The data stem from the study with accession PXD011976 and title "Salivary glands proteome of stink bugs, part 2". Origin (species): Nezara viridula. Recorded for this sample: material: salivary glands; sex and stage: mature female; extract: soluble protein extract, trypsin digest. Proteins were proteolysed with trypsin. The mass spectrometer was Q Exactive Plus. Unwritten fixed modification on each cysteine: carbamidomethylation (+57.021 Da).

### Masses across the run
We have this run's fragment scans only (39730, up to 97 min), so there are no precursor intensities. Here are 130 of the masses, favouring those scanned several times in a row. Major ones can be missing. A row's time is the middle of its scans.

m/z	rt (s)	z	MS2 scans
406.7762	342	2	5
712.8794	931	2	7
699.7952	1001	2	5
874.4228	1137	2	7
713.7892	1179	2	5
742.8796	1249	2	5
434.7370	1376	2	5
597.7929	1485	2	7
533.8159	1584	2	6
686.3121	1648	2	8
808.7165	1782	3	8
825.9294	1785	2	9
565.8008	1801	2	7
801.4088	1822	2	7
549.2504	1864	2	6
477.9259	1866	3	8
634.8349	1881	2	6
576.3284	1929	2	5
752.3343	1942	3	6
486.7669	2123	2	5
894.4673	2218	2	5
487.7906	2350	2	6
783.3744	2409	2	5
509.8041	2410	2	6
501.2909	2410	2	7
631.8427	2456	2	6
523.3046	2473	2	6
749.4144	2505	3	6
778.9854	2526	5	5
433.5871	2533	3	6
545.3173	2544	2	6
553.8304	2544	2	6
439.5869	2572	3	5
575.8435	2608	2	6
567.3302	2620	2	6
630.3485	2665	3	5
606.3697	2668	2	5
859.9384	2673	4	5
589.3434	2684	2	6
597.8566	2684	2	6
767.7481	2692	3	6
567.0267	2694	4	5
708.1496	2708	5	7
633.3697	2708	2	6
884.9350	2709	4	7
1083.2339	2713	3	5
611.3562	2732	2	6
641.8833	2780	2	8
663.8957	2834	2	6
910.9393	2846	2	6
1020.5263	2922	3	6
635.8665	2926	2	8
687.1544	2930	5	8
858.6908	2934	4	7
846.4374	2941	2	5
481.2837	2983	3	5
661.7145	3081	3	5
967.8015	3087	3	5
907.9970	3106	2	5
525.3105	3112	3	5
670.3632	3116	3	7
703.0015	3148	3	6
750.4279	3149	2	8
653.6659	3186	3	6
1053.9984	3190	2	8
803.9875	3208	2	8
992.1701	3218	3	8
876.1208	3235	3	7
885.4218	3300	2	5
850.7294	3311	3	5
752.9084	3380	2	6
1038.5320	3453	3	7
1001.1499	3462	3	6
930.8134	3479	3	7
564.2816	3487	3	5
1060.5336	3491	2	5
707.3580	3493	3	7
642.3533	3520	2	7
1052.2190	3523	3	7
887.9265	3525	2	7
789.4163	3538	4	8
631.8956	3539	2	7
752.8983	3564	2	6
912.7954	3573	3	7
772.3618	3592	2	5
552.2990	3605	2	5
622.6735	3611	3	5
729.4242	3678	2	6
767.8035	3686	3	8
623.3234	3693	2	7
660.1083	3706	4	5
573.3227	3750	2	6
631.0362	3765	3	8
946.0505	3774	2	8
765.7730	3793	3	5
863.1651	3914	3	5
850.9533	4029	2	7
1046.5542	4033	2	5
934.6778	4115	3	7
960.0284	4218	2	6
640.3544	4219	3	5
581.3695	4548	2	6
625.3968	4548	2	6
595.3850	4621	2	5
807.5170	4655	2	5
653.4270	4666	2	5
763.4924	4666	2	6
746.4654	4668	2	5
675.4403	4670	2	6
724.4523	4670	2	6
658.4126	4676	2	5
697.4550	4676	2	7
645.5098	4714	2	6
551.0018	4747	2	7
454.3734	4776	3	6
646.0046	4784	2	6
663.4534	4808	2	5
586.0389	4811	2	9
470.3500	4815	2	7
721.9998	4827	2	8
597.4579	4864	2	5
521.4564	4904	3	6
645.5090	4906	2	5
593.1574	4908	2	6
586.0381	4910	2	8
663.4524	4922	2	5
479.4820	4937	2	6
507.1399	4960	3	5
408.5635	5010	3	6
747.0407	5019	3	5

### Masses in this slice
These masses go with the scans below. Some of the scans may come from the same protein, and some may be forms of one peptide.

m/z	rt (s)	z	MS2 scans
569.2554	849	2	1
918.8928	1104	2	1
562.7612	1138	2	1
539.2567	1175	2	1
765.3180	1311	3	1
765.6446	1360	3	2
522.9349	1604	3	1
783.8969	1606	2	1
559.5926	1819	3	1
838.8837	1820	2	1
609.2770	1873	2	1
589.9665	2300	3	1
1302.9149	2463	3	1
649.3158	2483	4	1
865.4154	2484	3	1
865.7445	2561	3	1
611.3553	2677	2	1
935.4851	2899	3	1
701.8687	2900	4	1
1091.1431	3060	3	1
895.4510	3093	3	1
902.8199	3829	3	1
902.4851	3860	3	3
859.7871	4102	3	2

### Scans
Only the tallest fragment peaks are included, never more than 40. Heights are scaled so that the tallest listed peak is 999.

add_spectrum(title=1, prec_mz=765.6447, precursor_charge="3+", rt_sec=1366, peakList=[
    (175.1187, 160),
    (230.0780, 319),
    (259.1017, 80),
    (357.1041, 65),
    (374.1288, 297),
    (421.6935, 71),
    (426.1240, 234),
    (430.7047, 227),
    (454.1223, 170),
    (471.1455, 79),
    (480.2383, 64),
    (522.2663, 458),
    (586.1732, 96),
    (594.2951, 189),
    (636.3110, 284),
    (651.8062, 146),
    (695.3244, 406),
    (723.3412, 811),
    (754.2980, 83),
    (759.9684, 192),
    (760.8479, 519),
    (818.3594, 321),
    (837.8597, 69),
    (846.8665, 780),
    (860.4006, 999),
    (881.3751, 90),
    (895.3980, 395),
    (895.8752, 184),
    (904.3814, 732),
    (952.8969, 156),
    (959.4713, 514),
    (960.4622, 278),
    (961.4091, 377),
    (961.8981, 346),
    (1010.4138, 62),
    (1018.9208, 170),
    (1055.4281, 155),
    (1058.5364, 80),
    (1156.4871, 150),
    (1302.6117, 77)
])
Sequence: SGNDNN(deam)GDMSDEVVHSNPYSR [0.98]
What each peak is:
ion	m/z
y1	175.12
internal ND	230.08
b3	259.10
b4-17	357.10
b4	374.13
y7-18^2	421.69
y7^2	430.70
b5-17	471.15
y8^2	480.24
y4	522.27
b6-17	586.17
y10^2	594.30
y5	636.31
y11^2	651.81
y12^2	695.32
y6	723.34
parent-17^3	759.97
y13^2	760.85
y14^2	818.36
y15-18^2	837.86
y15^2	846.87
y7	860.40
y16-17^2	895.88
y16^2	904.38
y17-17^2	952.90
y8	959.47
y17^2	961.41
y18-17^2	1010.41
y18^2	1018.92
y9	1058.54
y11	1302.61

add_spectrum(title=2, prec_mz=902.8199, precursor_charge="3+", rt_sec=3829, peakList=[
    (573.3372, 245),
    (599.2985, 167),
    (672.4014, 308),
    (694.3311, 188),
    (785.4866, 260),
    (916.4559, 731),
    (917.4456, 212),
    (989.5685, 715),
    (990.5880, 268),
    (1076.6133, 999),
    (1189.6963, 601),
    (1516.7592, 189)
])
Sequence: KEGVCAASLPTTMGIISGFLVQNALK selected as M+1 [0.90]
What each peak is:
ion	m/z
y5	573.34
b12-18^2	599.30
y6	672.40
y7	785.49
b9	916.46
y9	989.57
y10	1076.61
y11	1189.70
b15	1516.76

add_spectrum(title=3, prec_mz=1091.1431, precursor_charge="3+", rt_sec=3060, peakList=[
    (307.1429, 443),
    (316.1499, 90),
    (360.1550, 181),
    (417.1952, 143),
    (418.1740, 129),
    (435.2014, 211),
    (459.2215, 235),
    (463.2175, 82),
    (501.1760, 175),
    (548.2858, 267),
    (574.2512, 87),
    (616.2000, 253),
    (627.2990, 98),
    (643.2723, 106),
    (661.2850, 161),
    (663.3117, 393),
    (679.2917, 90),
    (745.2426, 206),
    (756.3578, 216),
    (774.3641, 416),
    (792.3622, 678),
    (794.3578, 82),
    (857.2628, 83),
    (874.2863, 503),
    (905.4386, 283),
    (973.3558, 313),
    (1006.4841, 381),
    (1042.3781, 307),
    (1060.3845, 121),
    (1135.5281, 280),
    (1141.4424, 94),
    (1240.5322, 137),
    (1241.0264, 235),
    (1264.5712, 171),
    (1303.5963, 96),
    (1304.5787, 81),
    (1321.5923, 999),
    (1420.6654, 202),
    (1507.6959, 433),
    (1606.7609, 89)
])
Sequence: EFTVDSLPCNEDEEVSVGEETLEDLQCK [0.99]
What each peak is:
ion	m/z
y2	307.14
internal TVD	316.15
b3-18	360.16
y3-17	418.17
y3	435.20
b4-18	459.22
internal FTVD	463.22
internal PCNE	501.18
y4	548.29
b5-18	574.25
internal PCNED	616.20
b6-18	661.29
y5	663.31
b6	679.29
internal PCNEDE	745.24
b7-18	774.36
y7	905.44
y8	1006.48
y9	1135.53
y21^2	1240.53
y21^2 M+1	1241.03
y10	1264.57
y11	1321.59
y12	1420.67
y13	1507.70
y14	1606.76

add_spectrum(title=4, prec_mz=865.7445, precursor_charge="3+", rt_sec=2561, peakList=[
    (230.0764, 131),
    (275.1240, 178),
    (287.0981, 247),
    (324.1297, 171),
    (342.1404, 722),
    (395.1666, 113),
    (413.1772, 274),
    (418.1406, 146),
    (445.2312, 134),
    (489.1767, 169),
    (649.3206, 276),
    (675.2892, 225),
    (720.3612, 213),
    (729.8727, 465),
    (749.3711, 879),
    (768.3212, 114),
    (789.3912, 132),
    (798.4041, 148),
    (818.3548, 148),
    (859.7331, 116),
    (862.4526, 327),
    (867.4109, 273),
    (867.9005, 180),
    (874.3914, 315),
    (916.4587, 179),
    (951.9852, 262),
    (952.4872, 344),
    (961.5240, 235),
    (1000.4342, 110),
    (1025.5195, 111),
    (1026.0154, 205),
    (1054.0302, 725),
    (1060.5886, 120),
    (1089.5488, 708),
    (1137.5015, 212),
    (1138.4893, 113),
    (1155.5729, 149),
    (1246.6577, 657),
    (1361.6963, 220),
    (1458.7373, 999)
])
Sequence: GGDGMAGFAVHHPN(deam)GEVVLPYQWR [0.98]
What each peak is:
ion	m/z
b3	230.08
internal HH	275.12
b4	287.10
b5	418.14
internal AVHH	445.23
b6	489.18
b14^2	675.29
y12^2	729.87
y5	749.37
b16^2	768.32
y13-18^2	789.39
y13^2	798.40
parent-18^3	859.73
y6	862.45
y15^2	916.46
y16^2	951.99
y16^2 M+1	952.49
y7	961.52
b11	1000.43
y17^2	1025.52
y17^2 M+1	1026.02
y18^2	1054.03
y8	1060.59
y19^2	1089.55
b12	1137.50
y10	1246.66
y11	1361.70
y12	1458.74

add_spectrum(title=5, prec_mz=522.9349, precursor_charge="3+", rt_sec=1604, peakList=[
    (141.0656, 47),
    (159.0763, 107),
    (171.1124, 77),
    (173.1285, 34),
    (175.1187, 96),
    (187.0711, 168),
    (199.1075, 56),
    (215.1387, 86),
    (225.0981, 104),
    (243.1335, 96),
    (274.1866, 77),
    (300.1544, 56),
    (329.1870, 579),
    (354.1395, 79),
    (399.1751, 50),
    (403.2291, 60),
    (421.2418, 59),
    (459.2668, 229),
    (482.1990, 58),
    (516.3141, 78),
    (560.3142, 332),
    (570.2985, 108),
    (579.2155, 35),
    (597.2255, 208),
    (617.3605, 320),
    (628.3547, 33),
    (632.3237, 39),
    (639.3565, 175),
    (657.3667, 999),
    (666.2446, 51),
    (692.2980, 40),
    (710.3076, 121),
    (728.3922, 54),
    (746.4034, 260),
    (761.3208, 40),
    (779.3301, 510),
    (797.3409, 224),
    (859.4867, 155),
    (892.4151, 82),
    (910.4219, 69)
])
Sequence: SHEQDLSLPTGINR [0.99]
What each peak is:
ion	m/z
internal TG-18	141.07
internal TG	159.08
internal GI	171.11
y1	175.12
internal PT	199.11
b2	225.10
y6^2	329.19
b3	354.14
b7^2	399.18
y4	459.27
b4	482.20
y5	560.31
b5-18	579.22
b5	597.23
y6-18	639.36
y6	657.37
b6-18	692.30
b6	710.31
b7-18	779.33
b7	797.34
b8-18	892.42
b8	910.42

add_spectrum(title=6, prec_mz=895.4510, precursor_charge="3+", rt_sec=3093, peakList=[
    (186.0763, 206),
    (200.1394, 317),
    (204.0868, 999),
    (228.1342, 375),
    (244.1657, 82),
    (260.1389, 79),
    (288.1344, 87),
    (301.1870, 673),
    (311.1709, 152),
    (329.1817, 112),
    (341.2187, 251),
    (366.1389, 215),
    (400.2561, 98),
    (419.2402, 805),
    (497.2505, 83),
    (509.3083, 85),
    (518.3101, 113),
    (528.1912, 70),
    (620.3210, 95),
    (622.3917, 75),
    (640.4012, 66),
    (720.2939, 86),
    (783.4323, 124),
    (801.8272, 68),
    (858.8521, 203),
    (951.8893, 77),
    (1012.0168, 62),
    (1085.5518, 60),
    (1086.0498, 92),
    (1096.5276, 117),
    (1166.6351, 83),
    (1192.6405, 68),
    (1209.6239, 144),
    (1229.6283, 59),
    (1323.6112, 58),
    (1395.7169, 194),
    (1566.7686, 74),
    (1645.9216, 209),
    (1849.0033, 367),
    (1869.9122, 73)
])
Sequence: NITWFESGVAENAVSGHIQMIVPGK [0.90]
What each peak is:
ion	m/z
a2	200.14
b2	228.13
y3	301.19
b3-18	311.17
b3	329.18
y4	400.26
b4-18	497.25
y20^2	1012.02
y21^2	1085.55
y21^2 M+1	1086.05
y11	1166.64

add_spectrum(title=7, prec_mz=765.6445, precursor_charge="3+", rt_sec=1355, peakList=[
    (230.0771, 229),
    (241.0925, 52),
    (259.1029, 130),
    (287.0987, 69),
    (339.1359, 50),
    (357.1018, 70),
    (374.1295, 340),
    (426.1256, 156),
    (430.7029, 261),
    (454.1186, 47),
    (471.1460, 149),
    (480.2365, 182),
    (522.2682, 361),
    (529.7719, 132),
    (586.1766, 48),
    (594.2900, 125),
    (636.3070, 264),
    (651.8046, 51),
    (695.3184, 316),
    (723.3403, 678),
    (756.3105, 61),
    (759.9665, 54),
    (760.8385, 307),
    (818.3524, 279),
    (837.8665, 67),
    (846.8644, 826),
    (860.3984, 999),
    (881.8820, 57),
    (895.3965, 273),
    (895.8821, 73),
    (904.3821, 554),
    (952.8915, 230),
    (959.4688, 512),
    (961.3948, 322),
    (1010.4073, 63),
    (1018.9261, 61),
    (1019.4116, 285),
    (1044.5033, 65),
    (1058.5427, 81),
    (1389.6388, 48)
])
Same precursor as scan 1 and at about the same time. Recurring here: that scan's y11^2, y12^2, y13^2, y14^2, y15^2, y16^2, y17^2 and y18^2.
Sequence: SGNDNN(deam)GDMSDEVVHSNPYSR [0.98]
What each peak is:
ion	m/z
internal ND	230.08
b3-18	241.09
b3	259.10
internal GND	287.10
b4-17	357.10
b4	374.13
y7^2	430.70
b5-17	471.15
y8^2	480.24
y4	522.27
y9^2	529.77
b6-17	586.18
y10^2	594.29
y5	636.31
y11^2	651.80
y12^2	695.32
y6	723.34
parent-17^3	759.97
y13^2	760.84
y14^2	818.35
y15-18^2	837.87
y15^2	846.86
y7	860.40
y16^2	904.38
y17-17^2	952.89
y8	959.47
y17^2	961.39
y18-17^2	1010.41
y18^2	1018.93
y9	1058.54
y12	1389.64

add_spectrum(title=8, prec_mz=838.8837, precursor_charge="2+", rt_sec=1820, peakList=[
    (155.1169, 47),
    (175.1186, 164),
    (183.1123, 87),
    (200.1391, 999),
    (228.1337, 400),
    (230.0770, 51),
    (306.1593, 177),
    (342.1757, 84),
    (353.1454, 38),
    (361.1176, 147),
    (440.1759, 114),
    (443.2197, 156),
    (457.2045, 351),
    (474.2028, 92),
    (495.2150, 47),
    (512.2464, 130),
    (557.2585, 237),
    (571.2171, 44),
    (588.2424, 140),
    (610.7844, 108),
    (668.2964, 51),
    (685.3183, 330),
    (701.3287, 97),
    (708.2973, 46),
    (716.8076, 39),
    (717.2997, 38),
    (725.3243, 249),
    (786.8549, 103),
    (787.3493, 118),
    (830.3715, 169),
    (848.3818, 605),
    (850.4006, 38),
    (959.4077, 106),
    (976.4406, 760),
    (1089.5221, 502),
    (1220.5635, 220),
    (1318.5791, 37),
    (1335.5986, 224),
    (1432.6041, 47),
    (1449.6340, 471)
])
Sequence: NINDMLQYQNHMR [0.99]
What each peak is:
ion	m/z
y1	175.12
a2	200.14
b2	228.13
internal ND	230.08
y2	306.16
b3	342.18
internal NDM	361.12
b4-17	440.18
y3	443.22
b4	457.20
internal INDM	474.20
y4	557.26
b5-17	571.22
b5	588.24
y9^2	610.78
y10^2	668.30
y5	685.32
b6	701.33
y11-17^2	716.81
y11^2	725.32
parent-17^2	830.37
y6	848.38
y7-17	959.41
y7	976.44
y8	1089.52
y9	1220.56
y10-17	1318.58
y10	1335.60
y11-17	1432.60
y11	1449.63

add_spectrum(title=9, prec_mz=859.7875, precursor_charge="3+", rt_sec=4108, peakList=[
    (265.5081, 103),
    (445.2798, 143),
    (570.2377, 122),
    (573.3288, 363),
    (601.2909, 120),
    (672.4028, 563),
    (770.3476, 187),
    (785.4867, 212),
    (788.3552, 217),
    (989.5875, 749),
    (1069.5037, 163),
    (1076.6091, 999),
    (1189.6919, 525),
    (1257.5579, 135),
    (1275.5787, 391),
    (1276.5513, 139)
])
Sequence: EGVCAASLPTTMGIISGFLVQNALK [0.90]
What each peak is:
ion	m/z
y4	445.28
b6-18	570.24
y5	573.33
y6	672.40
b8-18	770.35
y7	785.49
b8	788.36
y9	989.59
b11-18	1069.50
y10	1076.61
y11	1189.69
b13-18	1257.56
b13	1275.58

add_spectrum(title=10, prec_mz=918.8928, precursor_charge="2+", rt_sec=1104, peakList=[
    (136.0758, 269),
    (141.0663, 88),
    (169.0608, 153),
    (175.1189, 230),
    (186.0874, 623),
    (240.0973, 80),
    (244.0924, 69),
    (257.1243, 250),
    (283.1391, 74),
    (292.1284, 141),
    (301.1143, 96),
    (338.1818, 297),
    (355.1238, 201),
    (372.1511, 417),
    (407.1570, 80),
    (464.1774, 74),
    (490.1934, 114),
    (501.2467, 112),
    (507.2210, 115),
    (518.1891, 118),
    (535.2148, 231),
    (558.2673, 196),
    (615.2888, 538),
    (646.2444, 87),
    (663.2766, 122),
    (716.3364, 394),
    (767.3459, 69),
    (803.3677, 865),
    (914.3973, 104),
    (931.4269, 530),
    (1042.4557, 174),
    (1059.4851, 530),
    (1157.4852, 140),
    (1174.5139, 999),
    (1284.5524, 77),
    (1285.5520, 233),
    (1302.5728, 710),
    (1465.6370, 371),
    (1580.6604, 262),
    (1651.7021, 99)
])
Sequence: ANADYQDQQSTGGYYR [0.99]
What each peak is:
ion	m/z
immonium Y	136.08
b2-17	169.06
y1	175.12
b2	186.09
b3-17	240.10
internal QD	244.09
b3	257.12
internal YQ	292.13
internal NAD	301.11
y2	338.18
b4-17	355.12
b4	372.15
internal DYQ	407.16
internal NADY	464.18
y3	501.25
a5	507.22
b5-17	518.19
b5	535.21
y4	558.27
y5	615.29
b6-17	646.24
b6	663.28
y6	716.34
y7	803.37
y8-17	914.40
y8	931.43
y9-17	1042.46
y9	1059.49
y10-17	1157.49
y10	1174.51
y11-18	1284.55
y11-17	1285.55
y11	1302.57
y12	1465.64
y13	1580.66
y14	1651.70

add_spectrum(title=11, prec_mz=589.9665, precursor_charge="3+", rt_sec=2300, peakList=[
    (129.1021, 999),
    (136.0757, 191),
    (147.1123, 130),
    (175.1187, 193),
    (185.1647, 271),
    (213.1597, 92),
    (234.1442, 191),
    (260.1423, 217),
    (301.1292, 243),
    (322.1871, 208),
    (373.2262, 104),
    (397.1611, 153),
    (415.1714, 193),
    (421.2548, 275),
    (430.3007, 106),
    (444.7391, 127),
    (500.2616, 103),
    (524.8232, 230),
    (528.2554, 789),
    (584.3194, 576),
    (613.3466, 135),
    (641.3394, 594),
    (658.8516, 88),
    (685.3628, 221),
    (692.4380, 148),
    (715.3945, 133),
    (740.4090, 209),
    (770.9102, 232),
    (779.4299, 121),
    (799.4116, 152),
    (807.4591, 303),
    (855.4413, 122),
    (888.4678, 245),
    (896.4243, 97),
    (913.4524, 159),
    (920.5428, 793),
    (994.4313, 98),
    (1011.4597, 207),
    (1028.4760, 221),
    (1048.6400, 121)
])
Sequence: HYNLLVDNNTYVFR [0.99]
What each peak is:
ion	m/z
immonium Y	136.08
y1	175.12
internal LV-28	185.16
internal LV	213.16
b2	301.13
y2	322.19
b3-18	397.16
b3	415.17
y3	421.25
a4	500.26
b4	528.26
y4	584.32
a5	613.35
b5	641.34
y5	685.36
b6	740.41
y6	799.41
b7	855.44
y7-17	896.42
y7	913.45
y8-17	1011.46
y8	1028.48
Probable co-eluting peptide: MKLDYVLGLK (2+, m/z 590.34): y1 147.11, b2 260.14, b3 373.23, y4 430.30, y6 692.44, y7 807.46, y8 920.54, y9 1048.64

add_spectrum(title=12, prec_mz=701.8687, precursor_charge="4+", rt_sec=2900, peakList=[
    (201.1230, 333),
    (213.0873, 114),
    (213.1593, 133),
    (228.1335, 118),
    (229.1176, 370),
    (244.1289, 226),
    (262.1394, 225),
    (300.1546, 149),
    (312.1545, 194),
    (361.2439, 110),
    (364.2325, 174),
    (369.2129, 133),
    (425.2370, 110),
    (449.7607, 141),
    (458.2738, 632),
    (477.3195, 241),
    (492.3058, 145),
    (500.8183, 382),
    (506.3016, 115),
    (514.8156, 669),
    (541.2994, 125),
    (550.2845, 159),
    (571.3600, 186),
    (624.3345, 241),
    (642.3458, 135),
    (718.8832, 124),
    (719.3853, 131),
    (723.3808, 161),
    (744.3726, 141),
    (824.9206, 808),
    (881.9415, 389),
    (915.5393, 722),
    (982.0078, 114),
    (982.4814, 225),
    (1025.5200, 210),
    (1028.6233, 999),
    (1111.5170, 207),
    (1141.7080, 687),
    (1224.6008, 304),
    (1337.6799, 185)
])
Sequence: VEAAGLTLSSINPDVIIETHHMDITK [0.99]
What each peak is:
ion	m/z
a2	201.12
b2	229.12
b3	300.15
internal PDV	312.15
y3	361.24
internal PDVI	425.24
b6	541.30
y14^3	550.28
b7-18	624.33
b7	642.35
y12^2	718.88
y12^2 M+1	719.39
y6	744.37
y14^2	824.92
y15^2	881.94
y17^2	982.01
y8	982.48
y18^2	1025.52
y9	1111.52
y10	1224.60
y11	1337.68

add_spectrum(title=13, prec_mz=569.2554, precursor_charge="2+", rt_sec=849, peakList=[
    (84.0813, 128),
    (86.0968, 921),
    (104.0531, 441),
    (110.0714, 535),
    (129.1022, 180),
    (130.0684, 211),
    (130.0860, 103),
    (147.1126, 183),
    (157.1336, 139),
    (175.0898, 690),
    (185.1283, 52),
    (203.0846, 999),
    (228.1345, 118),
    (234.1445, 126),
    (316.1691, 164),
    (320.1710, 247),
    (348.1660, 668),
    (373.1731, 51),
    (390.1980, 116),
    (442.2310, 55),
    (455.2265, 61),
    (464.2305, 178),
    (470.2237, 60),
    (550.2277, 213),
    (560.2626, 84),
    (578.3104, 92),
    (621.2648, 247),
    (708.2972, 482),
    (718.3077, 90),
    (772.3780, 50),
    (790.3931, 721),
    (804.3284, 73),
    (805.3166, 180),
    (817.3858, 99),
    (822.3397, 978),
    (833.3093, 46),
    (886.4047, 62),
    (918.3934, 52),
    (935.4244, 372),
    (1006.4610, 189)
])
Sequence: MAINSACNEK [0.99]
What each peak is:
ion	m/z
immonium K-17	84.08
immonium L/I	86.10
immonium M	104.05
y1-18	129.10
y1-17	130.09
y1	147.11
internal AI-28	157.13
a2	175.09
internal AI	185.13
b2	203.08
internal IN	228.13
b3	316.17
y3-17	373.17
y3	390.20
y4	550.23
y5	621.26
y6	708.30
y7-18	804.33
y7-17	805.32
y7	822.34
y8-17	918.39
y8	935.42
y9	1006.46

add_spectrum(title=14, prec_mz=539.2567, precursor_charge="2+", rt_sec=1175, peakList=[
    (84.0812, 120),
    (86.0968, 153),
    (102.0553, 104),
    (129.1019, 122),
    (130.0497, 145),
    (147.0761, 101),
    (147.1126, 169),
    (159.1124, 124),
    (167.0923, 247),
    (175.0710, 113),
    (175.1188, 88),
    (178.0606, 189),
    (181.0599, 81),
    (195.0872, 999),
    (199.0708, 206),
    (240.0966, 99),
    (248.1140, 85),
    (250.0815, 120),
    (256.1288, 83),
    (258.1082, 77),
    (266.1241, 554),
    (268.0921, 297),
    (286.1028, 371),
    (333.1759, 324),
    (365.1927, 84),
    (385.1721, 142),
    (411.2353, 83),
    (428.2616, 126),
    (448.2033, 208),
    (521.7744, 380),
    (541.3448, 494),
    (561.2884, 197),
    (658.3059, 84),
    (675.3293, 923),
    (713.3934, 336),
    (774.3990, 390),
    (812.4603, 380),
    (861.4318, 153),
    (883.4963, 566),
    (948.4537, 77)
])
Sequence: (ac)-SSSVNLDGEK [0.99]
What each peak is:
ion	m/z
immonium K-17	84.08
immonium L/I	86.10
a1	102.06
y1-18	129.10
b1	130.05
y1	147.11
b2-18	199.07
b3-18	286.10
y3	333.18
b4-18	385.17
y4	448.20
y5	561.29
y6-17	658.31
y6	675.33
y7	774.40
y8	861.43
y9	948.45

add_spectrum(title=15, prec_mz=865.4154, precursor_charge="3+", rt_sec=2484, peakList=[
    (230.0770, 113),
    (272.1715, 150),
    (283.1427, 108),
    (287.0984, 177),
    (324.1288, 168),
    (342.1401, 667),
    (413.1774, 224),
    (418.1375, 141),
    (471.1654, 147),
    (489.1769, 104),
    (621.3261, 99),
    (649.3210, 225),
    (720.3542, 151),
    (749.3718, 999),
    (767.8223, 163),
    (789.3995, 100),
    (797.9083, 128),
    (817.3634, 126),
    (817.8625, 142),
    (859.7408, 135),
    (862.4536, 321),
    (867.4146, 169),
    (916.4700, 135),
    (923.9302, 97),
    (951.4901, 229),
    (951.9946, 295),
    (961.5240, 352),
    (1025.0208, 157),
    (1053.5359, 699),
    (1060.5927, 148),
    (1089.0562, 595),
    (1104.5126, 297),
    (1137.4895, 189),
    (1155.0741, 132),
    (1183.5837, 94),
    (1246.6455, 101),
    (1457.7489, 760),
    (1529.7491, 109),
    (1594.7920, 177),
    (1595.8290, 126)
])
Relative to scan 4, the neutral mass is about 0.99 Da lighter. The peaks in common include scan 4's b5, b6, b12, y5, y6, y7, y8 and y10. Moved by the same mass, divided by the ion's charge: that scan's b16^2 to 767.82, y12 to 1457.75, y13^2 to 797.91, y16^2 to 951.49, y17^2 to 1025.02.
Sequence: GGDGMAGFAVHHPNGEVVLPYQWR [0.99]
What each peak is:
ion	m/z
b3	230.08
b4	287.10
b5	418.14
b6-18	471.17
b6	489.18
y5	749.37
b16^2	767.82
y13-17^2	789.40
y13^2	797.91
b17^2	817.36
b17^2 M+1	817.86
parent-17^3	859.74
y6	862.45
y16^2	951.49
y16^2 M+1	951.99
y7	961.52
y17^2	1025.02
y18^2	1053.54
y8	1060.59
y19^2	1089.06
b12	1137.49
y10	1246.65
y12	1457.75

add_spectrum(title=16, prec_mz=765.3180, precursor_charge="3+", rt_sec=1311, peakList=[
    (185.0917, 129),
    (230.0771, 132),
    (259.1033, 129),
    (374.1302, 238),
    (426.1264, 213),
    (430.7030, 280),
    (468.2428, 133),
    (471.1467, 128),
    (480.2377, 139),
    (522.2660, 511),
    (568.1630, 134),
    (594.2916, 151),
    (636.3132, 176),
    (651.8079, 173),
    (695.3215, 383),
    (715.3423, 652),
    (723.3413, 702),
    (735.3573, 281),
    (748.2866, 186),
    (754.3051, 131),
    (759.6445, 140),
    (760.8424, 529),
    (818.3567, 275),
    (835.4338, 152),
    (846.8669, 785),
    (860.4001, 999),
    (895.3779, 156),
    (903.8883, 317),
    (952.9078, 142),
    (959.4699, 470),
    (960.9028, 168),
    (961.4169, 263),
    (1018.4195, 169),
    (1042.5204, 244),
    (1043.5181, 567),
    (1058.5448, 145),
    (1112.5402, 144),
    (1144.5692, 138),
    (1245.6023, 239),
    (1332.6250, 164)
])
Relative to scan 7, this peptide measures about 0.98 Da lighter. The peaks in common include that scan's y8^2, y9, y10^2, y11^2, y12^2, y13^2, y14^2 and y15^2. Shifted by that mass, divided by the ion's charge: scan 7's y16^2 to 903.89, y17^2 to 960.90, y18^2 to 1018.42.
Sequence: SGNDNNGDMSDEVVHSNPYSR [0.99]
What each peak is:
ion	m/z
internal ND	230.08
b3	259.10
b4	374.13
y7^2	430.70
b5-17	471.15
y8^2	480.24
y4	522.27
y10^2	594.29
y5	636.31
y11^2	651.81
y12^2	695.32
y6	723.34
parent-17^3	759.64
y13^2	760.84
y14^2	818.36
y15^2	846.87
y7	860.40
y16-17^2	895.38
y16^2	903.89
y8	959.47
y17^2	960.90
y18^2	1018.42
y9	1058.54

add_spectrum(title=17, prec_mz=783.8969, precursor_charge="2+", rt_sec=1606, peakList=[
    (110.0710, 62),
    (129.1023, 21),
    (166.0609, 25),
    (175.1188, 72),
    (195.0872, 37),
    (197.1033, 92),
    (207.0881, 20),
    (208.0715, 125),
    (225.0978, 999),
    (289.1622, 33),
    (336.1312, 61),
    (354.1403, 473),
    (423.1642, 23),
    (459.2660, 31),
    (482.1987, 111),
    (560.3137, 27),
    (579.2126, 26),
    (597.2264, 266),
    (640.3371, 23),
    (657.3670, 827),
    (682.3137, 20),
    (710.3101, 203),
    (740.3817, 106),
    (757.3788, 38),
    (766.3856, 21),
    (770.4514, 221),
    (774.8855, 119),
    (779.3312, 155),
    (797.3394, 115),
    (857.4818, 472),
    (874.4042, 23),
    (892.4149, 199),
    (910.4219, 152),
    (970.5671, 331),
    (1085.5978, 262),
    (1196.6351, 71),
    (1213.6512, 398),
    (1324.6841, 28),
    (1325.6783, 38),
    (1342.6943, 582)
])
Same neutral mass as scan 5, at another charge and at about the same time. Recurring here: scan 5's b5, b6, b7, b8, y1, y4, y5 and y6.
Sequence: SHEQDLSLPTGINR [0.99]
What each peak is:
ion	m/z
immonium H	110.07
y1	175.12
a2	197.10
b2-18	207.09
b2	225.10
y2	289.16
b3-18	336.13
b3	354.14
y4	459.27
b4	482.20
y5	560.31
b5-18	579.21
b5	597.23
y6-17	640.34
y6	657.37
a6	682.31
b6	710.31
y13^2	740.38
y7	770.45
parent-18^2	774.89
b7-18	779.33
b7	797.34
y8	857.48
b8-18	892.41
b8	910.42
y9	970.57
y10	1085.60
y11-17	1196.64
y11	1213.65
y12-18	1324.68
y12-17	1325.68
y12	1342.69

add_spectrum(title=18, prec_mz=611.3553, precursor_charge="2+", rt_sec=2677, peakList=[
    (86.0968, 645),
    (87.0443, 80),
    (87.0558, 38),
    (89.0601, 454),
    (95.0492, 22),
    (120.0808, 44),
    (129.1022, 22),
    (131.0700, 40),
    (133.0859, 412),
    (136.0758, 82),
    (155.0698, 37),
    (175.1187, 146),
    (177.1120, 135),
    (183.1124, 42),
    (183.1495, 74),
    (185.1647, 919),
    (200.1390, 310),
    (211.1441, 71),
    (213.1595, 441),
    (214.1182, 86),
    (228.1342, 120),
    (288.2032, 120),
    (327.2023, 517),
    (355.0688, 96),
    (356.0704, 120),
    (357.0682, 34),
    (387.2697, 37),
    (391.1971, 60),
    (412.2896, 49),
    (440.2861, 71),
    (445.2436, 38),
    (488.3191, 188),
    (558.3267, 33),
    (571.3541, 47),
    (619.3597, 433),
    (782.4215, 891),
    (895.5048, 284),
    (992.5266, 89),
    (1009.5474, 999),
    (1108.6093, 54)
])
Sequence: LVNLYMTVIR [0.99]
What each peak is:
ion	m/z
immonium L/I	86.10
immonium N	87.06
immonium Y	136.08
y1	175.12
a2	185.16
internal NL-28	200.14
b2	213.16
internal VN	214.12
internal NL	228.13
y2	288.20
b3	327.20
y3	387.27
internal NLY	391.20
a4	412.29
b4	440.29
y4	488.32
y5	619.36
y6	782.42
y7	895.50
y8-17	992.53
y8	1009.55
y9	1108.61

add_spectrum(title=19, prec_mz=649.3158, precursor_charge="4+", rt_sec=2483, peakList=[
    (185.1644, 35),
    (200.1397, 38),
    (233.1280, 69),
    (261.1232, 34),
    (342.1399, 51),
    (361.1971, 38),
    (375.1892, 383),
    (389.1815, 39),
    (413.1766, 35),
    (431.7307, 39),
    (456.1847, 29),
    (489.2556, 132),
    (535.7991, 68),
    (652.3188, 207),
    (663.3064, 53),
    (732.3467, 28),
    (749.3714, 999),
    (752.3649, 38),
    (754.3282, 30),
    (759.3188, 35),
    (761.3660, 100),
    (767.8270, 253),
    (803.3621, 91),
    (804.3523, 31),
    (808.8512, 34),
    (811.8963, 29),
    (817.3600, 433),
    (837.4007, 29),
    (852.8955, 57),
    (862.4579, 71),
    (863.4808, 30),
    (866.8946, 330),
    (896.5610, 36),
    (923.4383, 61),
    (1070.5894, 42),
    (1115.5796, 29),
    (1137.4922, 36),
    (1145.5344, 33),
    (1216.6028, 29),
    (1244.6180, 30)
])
Same neutral mass as scan 15, in a different charge state and at about the same time. The peaks in common include that scan's b12, b16^2, b17^2, y5 and y6.
Sequence: GGDGMAGFAVHHPNGEVVLPYQWR [0.90]
What each peak is:
ion	m/z
internal PY-28	233.13
internal PY	261.12
y2	361.20
y5^2	375.19
internal PYQ	389.18
y6^2	431.73
y3	489.26
y4	652.32
y5-17	732.35
y5	749.37
b16-17^2	759.32
b16^2	767.83
b17-17^2	808.85
b17^2	817.36
y6	862.46
b18^2	866.89
b19^2	923.44
b12	1137.49

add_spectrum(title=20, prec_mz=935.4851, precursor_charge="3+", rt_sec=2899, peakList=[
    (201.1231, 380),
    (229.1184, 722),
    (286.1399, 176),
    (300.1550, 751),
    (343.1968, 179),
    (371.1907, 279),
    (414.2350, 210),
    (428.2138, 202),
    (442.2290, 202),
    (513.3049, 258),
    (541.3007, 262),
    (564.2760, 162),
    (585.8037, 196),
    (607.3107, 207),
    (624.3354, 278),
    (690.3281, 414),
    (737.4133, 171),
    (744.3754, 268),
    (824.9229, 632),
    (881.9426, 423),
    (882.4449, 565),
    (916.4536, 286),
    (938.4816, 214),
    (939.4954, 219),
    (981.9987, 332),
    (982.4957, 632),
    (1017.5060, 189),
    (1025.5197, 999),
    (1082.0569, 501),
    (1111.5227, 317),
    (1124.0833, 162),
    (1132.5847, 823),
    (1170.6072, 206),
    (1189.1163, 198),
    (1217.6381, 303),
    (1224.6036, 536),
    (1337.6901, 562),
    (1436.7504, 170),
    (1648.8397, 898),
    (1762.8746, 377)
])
Same neutral mass as scan 12, in a different charge state and at about the same time. The peaks in common include that scan's y6, y9, y10, y11, y14^2, y15^2, y17^2 and y18^2.
Sequence: VEAAGLTLSSINPDVIIETHHMDITK [0.99]
What each peak is:
ion	m/z
a2	201.12
b2	229.12
b3	300.16
a4	343.20
b4	371.19
b5	428.21
a6	513.30
b6	541.30
y5	607.31
b7-18	624.34
b8-18	737.41
y6	744.38
y14^2	824.92
y15^2	881.94
y15^2 M+1	882.44
y16^2	938.48
y17^2	982.00
y17^2 M+1	982.50
y18^2	1025.52
y19^2	1082.06
y9	1111.52
y20-17^2	1124.08
y20^2	1132.58
y21^2	1189.12
y22^2	1217.64
y10	1224.60
y11	1337.69
y12	1436.75
y14	1648.84
y15	1762.87

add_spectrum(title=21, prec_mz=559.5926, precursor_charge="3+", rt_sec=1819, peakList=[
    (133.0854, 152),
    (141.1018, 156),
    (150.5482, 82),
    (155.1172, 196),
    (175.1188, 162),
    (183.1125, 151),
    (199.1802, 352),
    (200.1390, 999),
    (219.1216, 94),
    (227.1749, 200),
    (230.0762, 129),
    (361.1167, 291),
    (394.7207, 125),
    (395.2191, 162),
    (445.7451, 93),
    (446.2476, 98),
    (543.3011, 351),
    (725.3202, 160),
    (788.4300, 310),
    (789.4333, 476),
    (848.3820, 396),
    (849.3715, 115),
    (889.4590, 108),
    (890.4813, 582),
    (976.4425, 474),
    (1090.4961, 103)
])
Same neutral mass as scan 8, at another charge and at about the same time. Shared peaks include that scan's y1, y6, y7 and y11^2.
Sequence: NINDMLQYQNHMR [0.90]
What each peak is:
ion	m/z
y1	175.12
a2	200.14
internal NDM	361.12
y11^2	725.32
y6	848.38
y7	976.44

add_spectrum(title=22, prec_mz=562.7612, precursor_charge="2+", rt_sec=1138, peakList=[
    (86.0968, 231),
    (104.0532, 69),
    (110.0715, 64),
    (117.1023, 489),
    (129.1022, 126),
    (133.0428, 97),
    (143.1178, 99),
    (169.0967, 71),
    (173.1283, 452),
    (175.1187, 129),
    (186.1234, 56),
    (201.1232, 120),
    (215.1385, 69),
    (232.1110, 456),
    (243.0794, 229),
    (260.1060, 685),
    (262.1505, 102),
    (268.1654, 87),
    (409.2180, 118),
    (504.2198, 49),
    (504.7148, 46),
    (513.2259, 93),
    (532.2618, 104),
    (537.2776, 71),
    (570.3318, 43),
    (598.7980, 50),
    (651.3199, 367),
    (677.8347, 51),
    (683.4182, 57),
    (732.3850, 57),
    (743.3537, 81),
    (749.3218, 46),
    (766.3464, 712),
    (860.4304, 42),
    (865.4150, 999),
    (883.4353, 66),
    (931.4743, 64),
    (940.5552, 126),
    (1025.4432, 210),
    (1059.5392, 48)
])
Sequence: VCVDNQFSR [0.99]
What each peak is:
ion	m/z
immonium C(cam)	133.04
y1	175.12
a2	232.11
b2	260.11
y2	262.15
y3	409.22
y8-18^2	504.22
y8-17^2	504.71
y8^2	513.23
y4	537.28
y5	651.32
y6-17	749.32
y6	766.35
y7	865.42
y8	1025.44

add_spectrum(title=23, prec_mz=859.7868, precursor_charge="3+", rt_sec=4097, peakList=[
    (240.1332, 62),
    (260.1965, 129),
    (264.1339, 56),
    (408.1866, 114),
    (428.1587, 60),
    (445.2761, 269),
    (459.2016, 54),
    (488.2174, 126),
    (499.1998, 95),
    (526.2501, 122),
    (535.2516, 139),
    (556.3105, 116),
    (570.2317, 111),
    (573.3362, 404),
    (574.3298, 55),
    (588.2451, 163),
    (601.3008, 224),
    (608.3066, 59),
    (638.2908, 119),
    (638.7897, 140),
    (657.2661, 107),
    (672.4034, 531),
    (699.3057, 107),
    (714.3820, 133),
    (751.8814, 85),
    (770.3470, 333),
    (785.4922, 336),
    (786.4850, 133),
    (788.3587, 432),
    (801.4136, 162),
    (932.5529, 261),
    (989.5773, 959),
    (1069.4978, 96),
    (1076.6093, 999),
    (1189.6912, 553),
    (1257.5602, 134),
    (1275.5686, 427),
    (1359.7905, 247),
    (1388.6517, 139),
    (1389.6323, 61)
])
The same precursor as scan 9 and at about the same time. The peaks in common include scan 9's b13, y4, y5, y6, y7, y9, y10 and y11.
Sequence: EGVCAASLPTTMGIISGFLVQNALK [0.99]
What each peak is:
ion	m/z
y2	260.20
b4-18	428.16
y4	445.28
internal PTTMG	488.22
b5-18	499.20
y5-17	556.31
b6-18	570.23
y5	573.34
b6	588.25
internal PTTMGI	601.30
b7-18	657.27
y6	672.40
b8-18	770.35
y7	785.49
b8	788.36
y8	932.55
y9	989.58
b11-18	1069.50
y10	1076.61
y11	1189.69
b13-18	1257.56
b13	1275.57
y13	1359.79
b14	1388.65

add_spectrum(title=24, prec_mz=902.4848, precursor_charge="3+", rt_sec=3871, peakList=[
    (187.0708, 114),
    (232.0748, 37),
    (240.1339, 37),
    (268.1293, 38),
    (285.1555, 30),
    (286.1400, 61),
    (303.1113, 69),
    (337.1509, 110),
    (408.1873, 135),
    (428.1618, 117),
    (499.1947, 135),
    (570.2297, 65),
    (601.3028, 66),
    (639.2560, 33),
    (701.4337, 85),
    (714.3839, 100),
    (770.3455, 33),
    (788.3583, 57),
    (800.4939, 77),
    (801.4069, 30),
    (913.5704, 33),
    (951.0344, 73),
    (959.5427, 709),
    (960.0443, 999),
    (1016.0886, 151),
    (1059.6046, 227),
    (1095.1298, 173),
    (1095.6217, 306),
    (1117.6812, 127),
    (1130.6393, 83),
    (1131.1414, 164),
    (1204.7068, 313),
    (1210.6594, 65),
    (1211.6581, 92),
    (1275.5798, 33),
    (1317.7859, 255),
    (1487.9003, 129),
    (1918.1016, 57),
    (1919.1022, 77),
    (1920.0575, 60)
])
Compared with scan 9, the neutral mass is about 128.09 Da heavier. Shared peaks include scan 9's b8 and b13. Shifted by that mass: scan 9's y5 to 701.43 (y6 here), y6 to 800.49 (y7 here), y7 to 913.57 (y8 here), y9 to 1117.68 (y10 here), y10 to 1204.71 (y11 here).
Sequence: EGVCAASLPTTMGIISGFLVQNALKK [0.99]
What each peak is:
ion	m/z
b2	187.07
internal CA	232.07
b3-18	268.13
b3	286.14
internal CAA	303.11
b4-18	428.16
b5-18	499.19
b6-18	570.23
internal PTTMGI	601.30
y6	701.43
b8-18	770.35
b8	788.36
y7	800.49
y8	913.57
y18-17^2	951.03
y18^2	959.54
y18^2 M+1	960.04
y19^2	1016.09
y20^2	1059.60
y21^2	1095.13
y21^2 M+1	1095.62
y10	1117.68
y22^2	1130.64
y22^2 M+1	1131.14
y11	1204.71
y23^2	1210.66
b13	1275.58
y12	1317.79
y14	1487.90
y18	1918.10
y18 M+1	1919.10

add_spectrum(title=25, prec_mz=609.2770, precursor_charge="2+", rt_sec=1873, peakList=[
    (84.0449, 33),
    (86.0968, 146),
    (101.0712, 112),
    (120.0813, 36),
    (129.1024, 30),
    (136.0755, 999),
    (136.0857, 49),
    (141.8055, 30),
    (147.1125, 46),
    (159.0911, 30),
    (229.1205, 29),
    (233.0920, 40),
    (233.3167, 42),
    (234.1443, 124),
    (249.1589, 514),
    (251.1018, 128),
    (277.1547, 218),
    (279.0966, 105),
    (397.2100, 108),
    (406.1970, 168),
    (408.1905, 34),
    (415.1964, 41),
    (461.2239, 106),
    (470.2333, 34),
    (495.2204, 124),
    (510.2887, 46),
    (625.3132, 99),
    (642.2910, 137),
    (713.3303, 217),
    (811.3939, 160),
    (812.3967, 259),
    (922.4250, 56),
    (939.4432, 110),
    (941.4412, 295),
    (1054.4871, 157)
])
Sequence: YDQWDLYSK [0.99]
What each peak is:
ion	m/z
immonium Q-17	84.04
immonium L/I	86.10
immonium Q	101.07
y1-18	129.10
immonium Y	136.08
y1	147.11
immonium W	159.09
y2	234.14
internal LY-28	249.16
a2	251.10
internal LY	277.15
b2	279.10
y3	397.21
y6^2	406.20
internal WDL	415.20
y7-18^2	461.22
y7^2	470.23
y4	510.29
y5	625.31
y6	811.39
y7-17	922.43
y7	939.44
y8	1054.49

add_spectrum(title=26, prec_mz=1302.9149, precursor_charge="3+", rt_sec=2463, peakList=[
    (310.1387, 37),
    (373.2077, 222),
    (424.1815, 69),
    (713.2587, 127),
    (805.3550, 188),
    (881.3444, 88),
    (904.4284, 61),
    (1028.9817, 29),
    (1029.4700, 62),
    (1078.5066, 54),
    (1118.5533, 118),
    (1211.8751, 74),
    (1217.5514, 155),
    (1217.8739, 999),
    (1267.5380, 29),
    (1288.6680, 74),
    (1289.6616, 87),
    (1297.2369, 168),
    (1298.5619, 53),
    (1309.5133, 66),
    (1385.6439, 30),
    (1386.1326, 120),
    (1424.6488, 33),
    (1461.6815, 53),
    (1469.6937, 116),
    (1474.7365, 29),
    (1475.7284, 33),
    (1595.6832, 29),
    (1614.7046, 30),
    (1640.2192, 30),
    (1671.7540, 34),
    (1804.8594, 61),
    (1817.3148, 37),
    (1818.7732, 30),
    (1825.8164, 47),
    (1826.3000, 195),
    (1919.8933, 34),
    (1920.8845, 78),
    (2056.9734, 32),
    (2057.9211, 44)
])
Sequence: QQPPDNCEPAPSEDSVVHDDNTWGITLVSESEPEK [0.90]
What each peak is:
ion	m/z
internal PPD	310.14
y3	373.21
internal PPDN	424.18
internal PPDNCE	713.26
y7	805.36
y8	904.43
y18^2	1028.98
y19^2	1078.51
y10	1118.55
y33^3	1217.55
y12	1288.67
y12 M+1	1289.66
parent-17^3	1297.24
y25^2	1385.64
y27^2	1469.69
y13	1474.74
y13 M+1	1475.73
y16	1804.86
y33-17^2	1817.31
y33^2	1825.82
y17	1919.89
y18	2056.97

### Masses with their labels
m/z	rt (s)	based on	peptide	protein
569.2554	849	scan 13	MAINSACNEK	Ubiquitin-like modifier-activating enzyme 5 (A0A9P0H3J0)
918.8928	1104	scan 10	ANADYQDQQSTGGYYR	GOLD domain-containing protein (A0A9P0H8H1)
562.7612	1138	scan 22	VCVDNQFSR	GOLD domain-containing protein (A0A9P0H8H1)
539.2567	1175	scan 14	(ac)-SSSVNLDGEK	Ubiquitin-like modifier-activating enzyme 5 (A0A9P0H3J0)
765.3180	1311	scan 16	SGNDNNGDMSDEVVHSNPYSR	Ubiquitin-like modifier-activating enzyme 5 (A0A9P0H3J0)
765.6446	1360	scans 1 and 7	SGNDNN(deam)GDMSDEVVHSNPYSR	Ubiquitin-like modifier-activating enzyme 5 (A0A9P0H3J0)
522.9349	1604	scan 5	SHEQDLSLPTGINR	Ubiquitin-like modifier-activating enzyme 5 (A0A9P0H3J0)
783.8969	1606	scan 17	SHEQDLSLPTGINR	Ubiquitin-like modifier-activating enzyme 5 (A0A9P0H3J0)
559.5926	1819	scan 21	NINDMLQYQNHMR	GOLD domain-containing protein (A0A9P0H8H1)
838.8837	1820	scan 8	NINDMLQYQNHMR	GOLD domain-containing protein (A0A9P0H8H1)
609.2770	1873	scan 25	YDQWDLYSK	GOLD domain-containing protein (A0A9P0H8H1)
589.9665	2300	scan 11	HYNLLVDNNTYVFR	GOLD domain-containing protein (A0A9P0H8H1)
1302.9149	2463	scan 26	QQPPDNCEPAPSEDSVVHDDNTWGITLVSESEPEK	Ubiquitin-like modifier-activating enzyme 5 (A0A9P0H3J0)
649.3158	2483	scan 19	GGDGMAGFAVHHPNGEVVLPYQWR	GOLD domain-containing protein (A0A9P0H8H1)
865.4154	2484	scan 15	GGDGMAGFAVHHPNGEVVLPYQWR	GOLD domain-containing protein (A0A9P0H8H1)
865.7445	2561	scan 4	GGDGMAGFAVHHPN(deam)GEVVLPYQWR	GOLD domain-containing protein (A0A9P0H8H1)
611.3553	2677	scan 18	LVNLYMTVIR	GOLD domain-containing protein (A0A9P0H8H1)
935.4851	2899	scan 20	VEAAGLTLSSINPDVIIETHHMDITK	Ubiquitin-like modifier-activating enzyme 5 (A0A9P0H3J0)
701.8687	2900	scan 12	VEAAGLTLSSINPDVIIETHHMDITK	Ubiquitin-like modifier-activating enzyme 5 (A0A9P0H3J0)
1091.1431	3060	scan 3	EFTVDSLPCNEDEEVSVGEETLEDLQCK	Ubiquitin-like modifier-activating enzyme 5 (A0A9P0H3J0)
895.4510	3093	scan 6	NITWFESGVAENAVSGHIQMIVPGK	Ubiquitin-like modifier-activating enzyme 5 (A0A9P0H3J0)
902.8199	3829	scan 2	KEGVCAASLPTTMGIISGFLVQNALK selected as M+1	Ubiquitin-like modifier-activating enzyme 5 (A0A9P0H3J0)
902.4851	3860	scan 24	EGVCAASLPTTMGIISGFLVQNALKK	Ubiquitin-like modifier-activating enzyme 5 (A0A9P0H3J0)
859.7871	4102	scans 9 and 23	EGVCAASLPTTMGIISGFLVQNALK	Ubiquitin-like modifier-activating enzyme 5 (A0A9P0H3J0)

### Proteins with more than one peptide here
- Scans 1, 2, 3, 5, 6, 7, 9, 12, 13, 14, 16, 17, 20, 23, 24 and 26: 11 peptides of Ubiquitin-like modifier-activating enzyme 5 (NEZAVI_LOCUS3528, A0A9P0H3J0). These scans cover residues 2-11, 15-35, 108-133, 169-203, 226-252 and 301-377 of its 381 residues.
- Scans 4, 8, 10, 11, 15, 18, 19, 21, 22 and 25: 7 peptides of GOLD domain-containing protein (NEZAVI_LOCUS7324, A0A9P0H8H1). These scans cover residues 69-117, 122-140, 162-174 and 180-193 of its 226 residues.